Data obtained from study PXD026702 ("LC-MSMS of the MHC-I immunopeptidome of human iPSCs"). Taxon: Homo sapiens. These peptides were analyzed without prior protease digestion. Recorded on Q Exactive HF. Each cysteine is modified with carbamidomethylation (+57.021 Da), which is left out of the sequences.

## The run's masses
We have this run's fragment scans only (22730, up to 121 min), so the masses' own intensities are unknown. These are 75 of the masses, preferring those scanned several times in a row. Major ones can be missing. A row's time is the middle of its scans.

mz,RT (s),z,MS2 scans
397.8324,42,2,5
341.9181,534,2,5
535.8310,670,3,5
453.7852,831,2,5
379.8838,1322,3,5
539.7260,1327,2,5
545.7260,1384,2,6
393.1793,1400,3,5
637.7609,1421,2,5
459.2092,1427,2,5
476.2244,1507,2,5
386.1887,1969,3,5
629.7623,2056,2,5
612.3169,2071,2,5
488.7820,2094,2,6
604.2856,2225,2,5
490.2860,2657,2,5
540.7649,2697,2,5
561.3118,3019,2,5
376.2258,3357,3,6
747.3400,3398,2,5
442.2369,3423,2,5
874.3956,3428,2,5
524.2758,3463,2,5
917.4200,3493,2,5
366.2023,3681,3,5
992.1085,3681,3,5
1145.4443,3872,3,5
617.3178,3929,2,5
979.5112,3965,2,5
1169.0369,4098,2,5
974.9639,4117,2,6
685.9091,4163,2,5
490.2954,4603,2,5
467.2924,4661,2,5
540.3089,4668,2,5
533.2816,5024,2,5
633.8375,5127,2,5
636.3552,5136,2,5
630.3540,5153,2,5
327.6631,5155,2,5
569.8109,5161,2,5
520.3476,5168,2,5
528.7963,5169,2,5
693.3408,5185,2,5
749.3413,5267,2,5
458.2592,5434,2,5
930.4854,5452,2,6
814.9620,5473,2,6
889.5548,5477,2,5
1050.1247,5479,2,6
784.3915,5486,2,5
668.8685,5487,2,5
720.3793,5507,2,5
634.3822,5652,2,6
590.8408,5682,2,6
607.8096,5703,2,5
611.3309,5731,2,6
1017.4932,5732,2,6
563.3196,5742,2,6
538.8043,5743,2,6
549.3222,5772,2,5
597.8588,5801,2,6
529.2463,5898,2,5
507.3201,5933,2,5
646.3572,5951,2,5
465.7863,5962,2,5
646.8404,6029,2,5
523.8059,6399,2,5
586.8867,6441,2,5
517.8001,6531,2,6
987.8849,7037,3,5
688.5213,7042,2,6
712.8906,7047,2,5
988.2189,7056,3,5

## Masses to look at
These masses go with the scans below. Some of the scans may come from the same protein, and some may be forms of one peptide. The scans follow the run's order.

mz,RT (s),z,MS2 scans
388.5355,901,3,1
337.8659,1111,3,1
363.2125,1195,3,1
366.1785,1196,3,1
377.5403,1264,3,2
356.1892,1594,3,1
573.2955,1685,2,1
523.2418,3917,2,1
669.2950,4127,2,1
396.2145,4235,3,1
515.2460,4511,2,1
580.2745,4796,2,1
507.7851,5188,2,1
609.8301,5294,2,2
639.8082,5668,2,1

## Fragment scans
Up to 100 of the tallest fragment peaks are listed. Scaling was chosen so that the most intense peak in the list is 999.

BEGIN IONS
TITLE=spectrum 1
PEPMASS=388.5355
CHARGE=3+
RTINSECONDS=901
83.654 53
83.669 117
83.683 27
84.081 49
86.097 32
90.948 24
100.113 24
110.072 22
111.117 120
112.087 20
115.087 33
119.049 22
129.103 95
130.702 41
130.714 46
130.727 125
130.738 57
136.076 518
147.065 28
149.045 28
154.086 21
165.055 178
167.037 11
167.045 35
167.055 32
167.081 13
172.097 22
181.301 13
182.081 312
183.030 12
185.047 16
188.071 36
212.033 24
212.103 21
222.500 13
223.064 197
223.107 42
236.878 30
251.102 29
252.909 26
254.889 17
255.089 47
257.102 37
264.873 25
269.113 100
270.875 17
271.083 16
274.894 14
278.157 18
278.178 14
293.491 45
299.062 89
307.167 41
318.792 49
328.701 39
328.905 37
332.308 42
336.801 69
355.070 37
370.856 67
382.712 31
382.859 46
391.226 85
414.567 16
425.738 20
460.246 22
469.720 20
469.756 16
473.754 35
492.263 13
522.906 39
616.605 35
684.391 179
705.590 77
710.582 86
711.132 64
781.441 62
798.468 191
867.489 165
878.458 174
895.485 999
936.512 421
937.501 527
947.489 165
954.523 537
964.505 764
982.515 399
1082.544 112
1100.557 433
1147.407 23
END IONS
Top candidate: RKRNEPNSY
Reliability: confident, 99%
Competing matches: none found
From: 1-phosphatidylinositol 4,5-bisphosphate phosphodiesterase gamma-1 (PLCG1, P19174)
What each peak is:
ion	m/z
y1	182.08
y2	269.11
b4++	278.18
b5	684.39
b6	781.44
b6++	391.23
b7	895.49
b8	982.52
y2-H2O	251.10
b6-NH3++	382.71
b7-NH3	878.46
b8-H2O	964.51
a7	867.49
a8	954.52
prec-NH3+++	382.86
internal-PN	212.10
immonium K-NH3	84.08
immonium R-NH3	112.09
immonium Y	136.08

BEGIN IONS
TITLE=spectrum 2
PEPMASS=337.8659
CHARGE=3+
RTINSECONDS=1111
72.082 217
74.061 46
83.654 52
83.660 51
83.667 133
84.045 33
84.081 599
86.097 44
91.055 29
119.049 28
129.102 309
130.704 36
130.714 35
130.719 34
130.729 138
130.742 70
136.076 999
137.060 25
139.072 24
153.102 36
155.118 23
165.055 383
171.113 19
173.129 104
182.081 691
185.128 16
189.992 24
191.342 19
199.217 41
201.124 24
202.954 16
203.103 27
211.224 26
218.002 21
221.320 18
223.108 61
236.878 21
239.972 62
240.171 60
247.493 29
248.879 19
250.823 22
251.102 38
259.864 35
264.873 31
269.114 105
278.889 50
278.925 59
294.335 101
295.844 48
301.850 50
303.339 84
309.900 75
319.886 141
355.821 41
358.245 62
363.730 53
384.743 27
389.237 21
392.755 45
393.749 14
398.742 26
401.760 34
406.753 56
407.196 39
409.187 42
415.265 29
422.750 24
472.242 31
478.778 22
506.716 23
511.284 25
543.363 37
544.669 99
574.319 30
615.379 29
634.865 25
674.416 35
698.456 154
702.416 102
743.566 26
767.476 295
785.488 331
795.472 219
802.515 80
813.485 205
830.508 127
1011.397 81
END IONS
Top candidate: KKTGKTVSY
Reliability: confident, 99%
Competing matches: none found
From: Copper transport protein ATOX1 (ATOX1, O00244)
What each peak is:
ion	m/z
y1	182.08
y2	269.11
b2++	129.10
b3	358.25
b4	415.27
b5	543.36
b8	830.51
y2-H2O	251.10
b2-NH3	240.17
b3-NH3++	171.11
b7-NH3++	363.73
b8-NH3	813.49
b8-H2O++	406.75
a8	802.52
immonium V	72.08
immonium T	74.06
immonium K-NH3	84.08
immonium Y	136.08

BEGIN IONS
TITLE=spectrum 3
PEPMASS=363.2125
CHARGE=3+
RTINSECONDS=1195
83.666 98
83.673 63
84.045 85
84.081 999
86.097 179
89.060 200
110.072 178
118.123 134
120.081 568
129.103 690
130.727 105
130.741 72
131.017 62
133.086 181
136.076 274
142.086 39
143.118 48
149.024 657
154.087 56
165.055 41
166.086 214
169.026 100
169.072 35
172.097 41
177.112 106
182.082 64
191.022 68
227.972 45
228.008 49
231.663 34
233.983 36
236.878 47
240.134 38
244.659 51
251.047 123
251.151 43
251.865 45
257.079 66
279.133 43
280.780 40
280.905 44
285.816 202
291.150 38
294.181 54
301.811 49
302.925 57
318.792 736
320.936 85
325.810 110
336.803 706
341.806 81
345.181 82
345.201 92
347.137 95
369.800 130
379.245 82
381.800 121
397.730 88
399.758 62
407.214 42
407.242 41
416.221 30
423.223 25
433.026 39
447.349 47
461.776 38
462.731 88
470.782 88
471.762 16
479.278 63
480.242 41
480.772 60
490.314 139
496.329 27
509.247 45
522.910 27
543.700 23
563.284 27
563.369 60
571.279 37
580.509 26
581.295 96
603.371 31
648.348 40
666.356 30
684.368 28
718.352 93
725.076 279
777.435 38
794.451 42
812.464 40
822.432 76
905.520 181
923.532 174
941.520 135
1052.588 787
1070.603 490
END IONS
Top candidate: KKIHTGEKF
Reliability: confident, 99%
Competing matches: none found
From: Zinc finger protein 43 (ZNF43, P17038)
What each peak is:
ion	m/z
y1	166.09
y2	294.18
y3	423.22
y4	480.24
y5	581.30
y5++	291.15
y6	718.35
y7++	416.22
b2++	129.10
b7	794.45
b7++	397.73
b8++	461.78
y5-H2O	563.28
y7-H2O++	407.21
y8-H2O	941.52
b4-NH3	490.31
b8-NH3	905.52
internal-KIH	379.25
immonium E-H2O	84.05
immonium K-NH3	84.08
immonium L/I	86.10
immonium H	110.07
immonium F	120.08

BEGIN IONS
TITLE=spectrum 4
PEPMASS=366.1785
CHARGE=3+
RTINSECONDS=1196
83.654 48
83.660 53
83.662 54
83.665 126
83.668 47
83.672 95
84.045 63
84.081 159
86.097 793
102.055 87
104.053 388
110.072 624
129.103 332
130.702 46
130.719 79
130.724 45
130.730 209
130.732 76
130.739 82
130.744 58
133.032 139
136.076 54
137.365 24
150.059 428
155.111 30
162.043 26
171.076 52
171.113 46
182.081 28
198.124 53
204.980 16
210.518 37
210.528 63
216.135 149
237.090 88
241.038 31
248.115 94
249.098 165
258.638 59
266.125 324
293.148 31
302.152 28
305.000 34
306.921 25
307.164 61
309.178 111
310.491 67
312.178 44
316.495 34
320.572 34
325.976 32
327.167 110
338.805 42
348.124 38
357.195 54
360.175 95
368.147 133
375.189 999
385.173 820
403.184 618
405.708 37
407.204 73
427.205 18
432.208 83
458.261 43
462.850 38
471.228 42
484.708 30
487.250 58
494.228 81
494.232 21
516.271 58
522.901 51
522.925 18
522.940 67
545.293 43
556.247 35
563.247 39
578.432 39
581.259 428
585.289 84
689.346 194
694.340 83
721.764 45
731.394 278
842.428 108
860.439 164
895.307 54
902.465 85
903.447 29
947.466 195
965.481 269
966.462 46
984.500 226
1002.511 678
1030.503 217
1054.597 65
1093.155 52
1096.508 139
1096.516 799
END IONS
Top candidate: HQHLSKESM
Reliability: confident, 99%
Competing matches: none found
From: Chromodomain-helicase-DNA-binding protein 4 (CHD4, Q14839)
What each peak is:
ion	m/z
y1	150.06
y2	237.09
y4	494.23
y5	581.26
y6	694.34
b2	266.13
b3	403.18
b4	516.27
b4++	258.64
b5++	302.15
b6	731.39
b7	860.44
b8	947.47
y3-H2O	348.12
y5-H2O	563.25
y7-H2O++	407.20
y8-H2O++	471.23
b2-H2O	248.12
b2-NH3	249.10
b3-H2O	385.17
b5-H2O	585.29
b5-H2O++	293.15
b6-H2O++	357.20
b7-H2O	842.43
a3	375.19
prec-H2O+++	360.18
prec	1096.52
internal-SK-H2O	198.12
internal-SK	216.14
internal-SKES	432.21
internal-LSKE	458.26
immonium E-H2O	84.05
immonium K-NH3	84.08
immonium L/I	86.10
immonium E	102.06
immonium M	104.05
immonium H	110.07

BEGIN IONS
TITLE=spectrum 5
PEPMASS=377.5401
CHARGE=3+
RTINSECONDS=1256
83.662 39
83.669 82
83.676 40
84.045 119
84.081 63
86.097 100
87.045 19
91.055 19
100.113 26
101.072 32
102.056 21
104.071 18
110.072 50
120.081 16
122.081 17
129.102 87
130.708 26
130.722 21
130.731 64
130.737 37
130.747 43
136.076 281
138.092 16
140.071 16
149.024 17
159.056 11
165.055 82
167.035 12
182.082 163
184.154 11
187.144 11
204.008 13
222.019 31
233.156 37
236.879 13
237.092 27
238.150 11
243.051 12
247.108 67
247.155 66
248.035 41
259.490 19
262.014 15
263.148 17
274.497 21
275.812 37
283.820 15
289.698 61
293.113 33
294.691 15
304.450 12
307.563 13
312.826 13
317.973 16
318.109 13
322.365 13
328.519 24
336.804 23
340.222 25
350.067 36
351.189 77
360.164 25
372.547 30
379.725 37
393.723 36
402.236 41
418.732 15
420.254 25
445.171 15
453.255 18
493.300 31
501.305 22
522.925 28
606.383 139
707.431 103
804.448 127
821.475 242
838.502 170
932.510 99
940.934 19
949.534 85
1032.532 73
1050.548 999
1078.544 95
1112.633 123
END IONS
Top candidate: RKAHLTNQY
Reliability: confident, 99%
Competing matches: none found
From: Polyadenylate-binding protein 4 (PABPC4, Q13310)
What each peak is:
ion	m/z
y1	182.08
b4	493.30
b4++	247.16
b5	606.38
b6	707.43
b7	821.48
b8	949.53
y2-NH3	293.11
b4-H2O++	238.15
b5-H2O++	294.69
b7-NH3	804.45
b7-H2O++	402.24
b8-NH3	932.51
immonium Q-NH3	84.05
immonium K-NH3	84.08
immonium L/I	86.10
immonium Q	101.07
immonium H	110.07
immonium Y	136.08

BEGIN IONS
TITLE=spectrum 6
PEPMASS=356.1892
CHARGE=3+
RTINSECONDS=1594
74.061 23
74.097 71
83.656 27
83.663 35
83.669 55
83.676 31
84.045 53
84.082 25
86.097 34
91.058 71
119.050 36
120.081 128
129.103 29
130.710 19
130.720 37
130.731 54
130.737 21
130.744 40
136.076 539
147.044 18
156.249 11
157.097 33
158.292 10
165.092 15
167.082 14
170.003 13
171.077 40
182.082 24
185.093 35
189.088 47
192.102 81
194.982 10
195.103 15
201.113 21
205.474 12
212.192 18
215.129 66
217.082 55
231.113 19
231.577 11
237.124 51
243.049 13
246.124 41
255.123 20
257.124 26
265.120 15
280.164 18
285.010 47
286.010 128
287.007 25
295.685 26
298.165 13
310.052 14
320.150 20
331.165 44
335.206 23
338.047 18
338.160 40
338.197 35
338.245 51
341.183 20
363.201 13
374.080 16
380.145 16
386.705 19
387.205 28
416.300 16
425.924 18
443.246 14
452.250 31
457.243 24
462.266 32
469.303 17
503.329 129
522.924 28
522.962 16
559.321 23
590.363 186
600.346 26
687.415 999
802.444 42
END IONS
Top candidate: YTDPSSLRK
Reliability: confident, 99%
Competing matches: none found
From: Zinc finger protein GLI1 (GLI1, P08151) (or a close relative)
What each peak is:
ion	m/z
y1++	74.06
y3	416.30
y4	503.33
y5	590.36
y5++	295.69
y6	687.42
y7	802.44
y8++	452.25
b2	265.12
b3	380.15
y1-H2O	129.10
y6-H2O++	335.21
y8-H2O++	443.25
a2	237.12
internal-PS-CO	157.10
internal-PS-H2O	167.08
internal-PS	185.09
internal-TD-CO	189.09
internal-TD	217.08
immonium K-NH3	84.08
immonium L/I	86.10
immonium Y	136.08

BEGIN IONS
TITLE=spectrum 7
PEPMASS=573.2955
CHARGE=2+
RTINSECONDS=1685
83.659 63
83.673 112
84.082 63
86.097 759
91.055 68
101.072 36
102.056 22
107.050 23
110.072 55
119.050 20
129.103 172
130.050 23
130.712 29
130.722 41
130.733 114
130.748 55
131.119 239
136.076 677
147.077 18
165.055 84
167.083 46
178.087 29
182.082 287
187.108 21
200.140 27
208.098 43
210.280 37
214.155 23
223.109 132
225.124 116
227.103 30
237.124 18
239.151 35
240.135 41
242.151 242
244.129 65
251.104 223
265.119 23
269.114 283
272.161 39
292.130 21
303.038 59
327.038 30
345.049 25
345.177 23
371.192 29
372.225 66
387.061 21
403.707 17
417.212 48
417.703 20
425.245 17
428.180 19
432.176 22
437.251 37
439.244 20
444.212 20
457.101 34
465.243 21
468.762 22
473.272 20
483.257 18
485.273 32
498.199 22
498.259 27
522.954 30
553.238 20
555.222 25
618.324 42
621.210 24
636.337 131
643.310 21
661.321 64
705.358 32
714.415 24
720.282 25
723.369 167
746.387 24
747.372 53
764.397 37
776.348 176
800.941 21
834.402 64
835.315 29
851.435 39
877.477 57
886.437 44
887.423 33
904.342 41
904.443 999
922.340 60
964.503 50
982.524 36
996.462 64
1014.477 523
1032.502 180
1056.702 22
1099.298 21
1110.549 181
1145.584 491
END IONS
Top candidate: IQKDKTYSY
Reliability: confident, 99%
Competing matches: none found
From: NPC intracellular cholesterol transporter 2 (NPC2, P61916)
What each peak is:
ion	m/z
y1	182.08
y2	269.11
y3	432.18
y5	661.32
y6	776.35
y7	904.44
y8	1032.50
b2	242.15
b4	485.27
b6	714.42
b7	877.48
b7++	439.24
b8	964.50
y2-H2O	251.10
y5-H2O	643.31
y7-H2O	886.44
y7-NH3	887.42
y7-NH3++	444.21
b2-NH3	225.12
a2	214.16
prec	1145.58
internal-TY-CO	237.12
internal-KD	244.13
internal-TY	265.12
internal-DKT	345.18
internal-KDK	372.23
internal-KDKT	473.27
immonium K-NH3	84.08
immonium L/I	86.10
immonium Q	101.07
immonium Y	136.08

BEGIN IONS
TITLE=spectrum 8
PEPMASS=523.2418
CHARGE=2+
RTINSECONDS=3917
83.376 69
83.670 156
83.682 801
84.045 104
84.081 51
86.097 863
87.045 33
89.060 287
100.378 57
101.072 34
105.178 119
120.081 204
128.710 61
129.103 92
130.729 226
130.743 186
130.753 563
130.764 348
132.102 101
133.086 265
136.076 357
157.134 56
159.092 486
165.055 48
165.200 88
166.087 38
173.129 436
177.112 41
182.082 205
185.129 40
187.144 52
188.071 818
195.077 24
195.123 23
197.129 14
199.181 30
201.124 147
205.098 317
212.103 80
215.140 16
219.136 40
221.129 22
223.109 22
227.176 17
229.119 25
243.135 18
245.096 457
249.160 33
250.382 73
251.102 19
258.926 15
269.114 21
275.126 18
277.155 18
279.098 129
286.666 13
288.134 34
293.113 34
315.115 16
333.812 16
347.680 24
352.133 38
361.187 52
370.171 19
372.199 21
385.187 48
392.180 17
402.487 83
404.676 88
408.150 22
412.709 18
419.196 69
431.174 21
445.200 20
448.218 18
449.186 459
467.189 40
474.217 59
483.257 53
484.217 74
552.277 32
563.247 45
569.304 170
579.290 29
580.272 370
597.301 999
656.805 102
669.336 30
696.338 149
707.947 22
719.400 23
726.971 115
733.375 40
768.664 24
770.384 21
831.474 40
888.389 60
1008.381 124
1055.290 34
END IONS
Top candidate: NPTGNLPM[Oxidation]W
Reliability: confident, 99%
Competing matches: none found
From: Homeobox protein NANOG (NANOG, Q9H9S0) (or a close relative)
What each peak is:
ion	m/z
y1	205.10
y2	352.13
y3	449.19
b2	212.10
b4	370.17
b5	484.22
b6	597.30
y2-CH4SO	288.13
y3-CH4SO	385.19
y3-H2O	431.17
y6-CH4SO	669.34
y7-CH4SO	770.38
b2-NH3	195.08
b5-NH3	467.19
b6-H2O	579.29
b6-NH3	580.27
a6	569.30
internal-PTGNL	483.26
immonium L/I	86.10
immonium W	159.09

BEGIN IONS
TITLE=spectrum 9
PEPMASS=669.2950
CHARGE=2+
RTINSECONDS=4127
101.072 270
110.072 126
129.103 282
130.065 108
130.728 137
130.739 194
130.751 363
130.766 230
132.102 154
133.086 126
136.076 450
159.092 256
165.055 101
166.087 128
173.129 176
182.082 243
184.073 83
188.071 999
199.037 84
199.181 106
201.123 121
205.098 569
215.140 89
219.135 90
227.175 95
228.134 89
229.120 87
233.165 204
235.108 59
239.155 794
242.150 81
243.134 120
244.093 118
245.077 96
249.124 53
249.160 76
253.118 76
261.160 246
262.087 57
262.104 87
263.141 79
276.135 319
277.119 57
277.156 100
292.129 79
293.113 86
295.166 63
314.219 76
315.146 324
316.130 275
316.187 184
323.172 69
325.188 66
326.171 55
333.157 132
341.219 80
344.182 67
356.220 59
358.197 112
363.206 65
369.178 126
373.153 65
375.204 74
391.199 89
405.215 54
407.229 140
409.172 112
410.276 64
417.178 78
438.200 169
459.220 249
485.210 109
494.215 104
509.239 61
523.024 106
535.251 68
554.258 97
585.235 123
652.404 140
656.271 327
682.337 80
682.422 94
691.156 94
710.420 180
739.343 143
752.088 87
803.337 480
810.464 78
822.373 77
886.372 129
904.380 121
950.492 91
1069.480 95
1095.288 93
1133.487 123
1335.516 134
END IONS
Top candidate: M[Oxidation]PPQDAFTTQW
Reliability: probable, 95%
Competing matches: none found
From: Chromodomain-helicase-DNA-binding protein 4 (CHD4, Q14839) (or a close relative)
What each peak is:
ion	m/z
y1	205.10
y2	333.16
y4	535.25
b5	585.24
b6	656.27
b7	803.34
b8	904.38
b10	1133.49
y2-H2O	315.15
y2-NH3	316.13
y3-NH3	417.18
b7-CH4SO	739.34
b8-H2O	886.37
immonium Q	101.07
immonium W	159.09

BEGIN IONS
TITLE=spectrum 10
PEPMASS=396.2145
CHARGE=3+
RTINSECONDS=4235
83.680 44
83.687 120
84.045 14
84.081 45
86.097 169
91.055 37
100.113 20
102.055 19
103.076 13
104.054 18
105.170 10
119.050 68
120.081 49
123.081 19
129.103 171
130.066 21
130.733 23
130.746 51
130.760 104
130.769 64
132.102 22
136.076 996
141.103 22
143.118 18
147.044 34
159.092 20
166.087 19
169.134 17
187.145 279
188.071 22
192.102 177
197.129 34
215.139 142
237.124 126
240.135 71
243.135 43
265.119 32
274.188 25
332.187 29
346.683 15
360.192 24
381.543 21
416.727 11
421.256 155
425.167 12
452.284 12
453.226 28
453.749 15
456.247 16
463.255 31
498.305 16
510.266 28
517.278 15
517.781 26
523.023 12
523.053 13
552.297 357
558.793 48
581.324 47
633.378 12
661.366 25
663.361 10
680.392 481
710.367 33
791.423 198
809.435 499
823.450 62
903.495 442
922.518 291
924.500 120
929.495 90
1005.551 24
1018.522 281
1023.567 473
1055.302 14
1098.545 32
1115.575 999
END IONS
Top candidate: YTLEKMFRV
Reliability: confident, 99%
Competing matches: none found
From: Trophinin (TRO, Q12816)
What each peak is:
ion	m/z
y2	274.19
y3	421.26
y4	552.30
y5	680.39
y6	809.44
y7	922.52
y8	1023.57
b2	265.12
y5-NH3	663.36
y5-NH3++	332.19
y6-H2O	791.42
y8-H2O	1005.55
b3-H2O	360.19
a2	237.12
internal-TL-CO	187.15
internal-TL-H2O	197.13
internal-TL	215.14
internal-LE	243.14
immonium E-H2O	84.05
immonium K-NH3	84.08
immonium L/I	86.10
immonium E	102.06
immonium M	104.05
immonium F	120.08
immonium Y	136.08

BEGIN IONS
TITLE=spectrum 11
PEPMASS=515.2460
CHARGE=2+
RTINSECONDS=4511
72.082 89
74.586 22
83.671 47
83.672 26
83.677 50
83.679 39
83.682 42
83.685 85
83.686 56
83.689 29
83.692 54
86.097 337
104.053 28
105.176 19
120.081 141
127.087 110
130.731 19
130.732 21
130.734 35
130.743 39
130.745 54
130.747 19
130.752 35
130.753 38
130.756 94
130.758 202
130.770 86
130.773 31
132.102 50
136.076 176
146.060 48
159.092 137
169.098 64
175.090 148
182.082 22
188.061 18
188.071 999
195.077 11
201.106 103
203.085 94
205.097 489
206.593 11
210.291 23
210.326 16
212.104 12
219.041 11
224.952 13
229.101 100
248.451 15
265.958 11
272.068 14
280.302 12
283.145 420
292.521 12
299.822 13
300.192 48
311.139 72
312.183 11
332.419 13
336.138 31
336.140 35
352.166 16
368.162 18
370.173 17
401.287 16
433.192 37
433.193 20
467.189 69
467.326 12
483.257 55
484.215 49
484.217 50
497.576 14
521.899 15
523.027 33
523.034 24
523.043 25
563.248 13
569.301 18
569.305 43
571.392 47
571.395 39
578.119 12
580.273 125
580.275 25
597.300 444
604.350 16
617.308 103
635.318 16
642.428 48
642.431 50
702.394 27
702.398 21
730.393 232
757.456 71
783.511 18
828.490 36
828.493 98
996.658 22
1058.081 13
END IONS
Compared with scan 8, the neutral mass is about 15.99 Da lighter. The peaks in common include scan 8's b2, b4, b5, b6 and y1. Shifted by that mass: that scan's y2 to 336.14, y3 to 433.19.
Top candidate: NPTGNLPMW
Reliability: confident, 99%
Competing matches: none found
From: Homeobox protein NANOG (NANOG, Q9H9S0) (or a close relative)
What each peak is:
ion	m/z
y1	205.10
y2	336.14
y3	433.19
b2	212.10
b4	370.17
b5	484.22
b6	597.30
b2-NH3	195.08
b4-H2O	352.17
b5-NH3	467.19
b6-NH3	580.27
a6	569.31
internal-PTGNL	483.26
immonium L/I	86.10
immonium M	104.05
immonium W	159.09

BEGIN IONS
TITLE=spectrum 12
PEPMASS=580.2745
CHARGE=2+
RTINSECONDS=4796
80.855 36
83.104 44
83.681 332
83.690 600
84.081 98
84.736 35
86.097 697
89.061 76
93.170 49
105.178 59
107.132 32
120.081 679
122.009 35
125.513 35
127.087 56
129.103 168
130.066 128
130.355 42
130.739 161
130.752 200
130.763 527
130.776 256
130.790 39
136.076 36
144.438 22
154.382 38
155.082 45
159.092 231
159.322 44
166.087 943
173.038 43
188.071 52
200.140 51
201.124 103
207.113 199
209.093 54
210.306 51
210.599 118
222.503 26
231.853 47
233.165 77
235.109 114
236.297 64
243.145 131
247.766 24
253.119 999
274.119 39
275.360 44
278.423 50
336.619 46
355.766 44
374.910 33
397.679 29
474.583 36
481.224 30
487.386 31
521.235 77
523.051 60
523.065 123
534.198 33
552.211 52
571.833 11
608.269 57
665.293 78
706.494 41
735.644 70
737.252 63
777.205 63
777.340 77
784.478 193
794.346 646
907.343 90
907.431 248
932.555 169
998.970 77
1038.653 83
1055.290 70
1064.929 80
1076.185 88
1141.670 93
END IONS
Top candidate: NKYDSWISF
Reliability: probable, 95%
Competing matches: none found
From: Hyaluronan synthase 2 (HAS2, Q92819) (or a close relative)
What each peak is:
ion	m/z
y1	166.09
y2	253.12
b2	243.15
b4	521.24
b5	608.27
b6	794.35
b6++	397.68
b7	907.43
y2-H2O	235.11
internal-IS	201.12
internal-SW	274.12
internal-YDSW	552.21
immonium K-NH3	84.08
immonium L/I	86.10
immonium F	120.08
immonium Y	136.08
immonium W	159.09

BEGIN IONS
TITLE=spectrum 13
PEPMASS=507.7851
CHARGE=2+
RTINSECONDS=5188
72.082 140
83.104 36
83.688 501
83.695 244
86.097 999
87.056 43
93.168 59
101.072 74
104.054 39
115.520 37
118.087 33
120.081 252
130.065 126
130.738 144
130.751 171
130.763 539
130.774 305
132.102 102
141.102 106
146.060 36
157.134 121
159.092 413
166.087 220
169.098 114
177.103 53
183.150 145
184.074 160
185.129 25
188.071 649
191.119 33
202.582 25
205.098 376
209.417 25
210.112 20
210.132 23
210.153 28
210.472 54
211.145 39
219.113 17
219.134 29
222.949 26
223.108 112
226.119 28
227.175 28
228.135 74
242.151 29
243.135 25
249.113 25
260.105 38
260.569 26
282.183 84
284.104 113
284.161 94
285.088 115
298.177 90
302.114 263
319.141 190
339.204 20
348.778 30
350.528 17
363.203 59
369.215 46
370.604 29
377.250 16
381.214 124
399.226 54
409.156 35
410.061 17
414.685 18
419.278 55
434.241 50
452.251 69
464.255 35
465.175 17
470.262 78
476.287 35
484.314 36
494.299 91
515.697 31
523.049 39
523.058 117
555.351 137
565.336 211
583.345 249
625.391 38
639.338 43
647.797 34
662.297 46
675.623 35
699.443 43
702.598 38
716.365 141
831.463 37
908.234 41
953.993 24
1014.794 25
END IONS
Top candidate: APLSTIINW
Reliability: confident, 99%
Competing matches: none found
From: Chromodomain-helicase-DNA-binding protein 4 (CHD4, Q14839) (or a close relative)
What each peak is:
ion	m/z
y1	205.10
y2	319.14
b2	169.10
b3	282.18
b4	369.22
b5	470.26
b6	583.35
y2-NH3	302.11
y6-NH3	716.37
b5-H2O	452.25
b6-H2O	565.34
a2	141.10
a6	555.35
internal-PLS	298.18
internal-PLST	399.23
internal-PLSTII	625.39
immonium L/I	86.10
immonium N	87.06
immonium W	159.09

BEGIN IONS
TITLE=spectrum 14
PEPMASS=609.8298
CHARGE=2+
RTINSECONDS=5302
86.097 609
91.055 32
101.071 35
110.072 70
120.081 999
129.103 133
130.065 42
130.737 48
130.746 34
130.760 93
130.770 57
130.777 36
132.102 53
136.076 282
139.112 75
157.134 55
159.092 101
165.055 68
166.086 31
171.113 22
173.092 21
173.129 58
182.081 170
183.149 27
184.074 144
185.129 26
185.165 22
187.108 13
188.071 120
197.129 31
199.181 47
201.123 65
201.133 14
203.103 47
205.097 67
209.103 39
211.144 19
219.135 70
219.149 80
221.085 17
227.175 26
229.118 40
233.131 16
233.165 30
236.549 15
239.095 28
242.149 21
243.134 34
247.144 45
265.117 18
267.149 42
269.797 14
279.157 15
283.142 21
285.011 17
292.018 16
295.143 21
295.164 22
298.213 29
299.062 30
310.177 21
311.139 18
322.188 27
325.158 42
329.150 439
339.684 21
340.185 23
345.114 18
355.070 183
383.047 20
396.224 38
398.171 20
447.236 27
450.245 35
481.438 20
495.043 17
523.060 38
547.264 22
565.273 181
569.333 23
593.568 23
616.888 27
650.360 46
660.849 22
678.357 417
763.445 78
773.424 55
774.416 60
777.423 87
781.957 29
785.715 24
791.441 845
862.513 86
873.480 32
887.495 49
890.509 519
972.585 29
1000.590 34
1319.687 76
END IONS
Top candidate: HAIQDLLVFY
Reliability: confident, 99%
Competing matches: none found
From: Inhibitor of Bruton tyrosine kinase (IBTK, Q9P2D0)
What each peak is:
ion	m/z
y1	182.08
y2	329.15
b2	209.10
b3	322.19
b4	450.25
b5	565.27
b5++	283.14
b6	678.36
b6++	339.68
b7	791.44
b7++	396.22
b8	890.51
y2-H2O	311.14
b5-H2O	547.26
b7-H2O	773.42
b7-NH3	774.42
b8-NH3	873.48
a6	650.36
a7	763.45
a8	862.51
internal-AI-CO	157.13
internal-AI	185.13
internal-LL-CO	199.18
internal-DL-CO	201.12
internal-VF-CO	219.15
internal-LL	227.18
internal-DL	229.12
internal-IQ	242.15
internal-VF	247.14
immonium L/I	86.10
immonium Q	101.07
immonium H	110.07
immonium F	120.08
immonium Y	136.08

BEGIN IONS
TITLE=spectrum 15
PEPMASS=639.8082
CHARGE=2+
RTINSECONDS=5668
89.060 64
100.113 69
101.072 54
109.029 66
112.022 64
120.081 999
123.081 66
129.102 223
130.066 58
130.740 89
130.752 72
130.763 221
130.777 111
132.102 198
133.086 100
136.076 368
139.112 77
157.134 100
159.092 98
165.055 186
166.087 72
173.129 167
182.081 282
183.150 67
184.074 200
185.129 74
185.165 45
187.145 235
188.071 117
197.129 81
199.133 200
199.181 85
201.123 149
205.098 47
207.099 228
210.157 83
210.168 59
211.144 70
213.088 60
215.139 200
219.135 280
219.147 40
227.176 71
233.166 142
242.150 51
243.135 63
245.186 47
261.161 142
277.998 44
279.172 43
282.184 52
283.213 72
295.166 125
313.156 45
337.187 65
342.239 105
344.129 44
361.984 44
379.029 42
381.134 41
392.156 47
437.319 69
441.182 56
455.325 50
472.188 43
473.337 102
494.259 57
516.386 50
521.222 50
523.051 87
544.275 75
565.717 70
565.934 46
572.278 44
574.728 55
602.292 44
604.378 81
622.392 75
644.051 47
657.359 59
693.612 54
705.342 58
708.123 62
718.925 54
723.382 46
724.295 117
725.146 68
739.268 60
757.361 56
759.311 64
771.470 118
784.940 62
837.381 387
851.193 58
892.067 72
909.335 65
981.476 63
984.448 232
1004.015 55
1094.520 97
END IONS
Top candidate: DPMPDPALFLY
Reliability: confident, 99%
Competing matches: none found
From: Coiled-coil domain-containing 92B (CCDC92B, A0A8I5KY20)
What each peak is:
ion	m/z
y1	182.08
y2	295.17
b2	213.09
b3	344.13
b4	441.18
b7	724.30
b8	837.38
b9	984.45
internal-PAL	282.18
internal-PDPAL	494.26
immonium F	120.08
immonium Y	136.08

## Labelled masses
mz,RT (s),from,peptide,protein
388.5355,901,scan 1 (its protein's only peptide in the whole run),RKRNEPNSY,PLCG1 (rests on one peptide)
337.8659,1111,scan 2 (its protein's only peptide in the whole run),KKTGKTVSY,ATOX1 (rests on one peptide)
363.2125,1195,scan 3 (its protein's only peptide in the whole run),KKIHTGEKF,ZNF43 (rests on one peptide)
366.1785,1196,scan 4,HQHLSKESM,CHD4
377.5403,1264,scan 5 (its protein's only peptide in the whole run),RKAHLTNQY,PABPC4 (rests on one peptide)
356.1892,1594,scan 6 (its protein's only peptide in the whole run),YTDPSSLRK,GLI1 (or a close relative) (rests on one peptide)
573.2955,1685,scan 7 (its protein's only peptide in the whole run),IQKDKTYSY,NPC2 (rests on one peptide)
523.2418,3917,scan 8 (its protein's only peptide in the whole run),NPTGNLPM[Oxidation]W,NANOG (or a close relative) (rests on one peptide)
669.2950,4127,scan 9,M[Oxidation]PPQDAFTTQW,CHD4 (or a close relative)
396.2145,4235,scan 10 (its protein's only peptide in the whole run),YTLEKMFRV,TRO (rests on one peptide)
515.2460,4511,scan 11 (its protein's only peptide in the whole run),NPTGNLPMW,NANOG (or a close relative) (rests on one peptide)
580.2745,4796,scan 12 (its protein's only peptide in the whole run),NKYDSWISF,HAS2 (or a close relative) (rests on one peptide)
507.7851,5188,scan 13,APLSTIINW,CHD4 (or a close relative)
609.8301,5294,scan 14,HAIQDLLVFY,IBTK
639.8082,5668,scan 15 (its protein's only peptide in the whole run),DPMPDPALFLY,CCDC92B (rests on one peptide)

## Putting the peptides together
- Scans 4, 9 and 13: 3 peptides of Chromodomain-helicase-DNA-binding protein 4 (CHD4, Q14839). These scans cover residues 782-790, 1433-1443 and 1832-1840 of its 1912 residues. 2 of the peptides could also come from a close relative.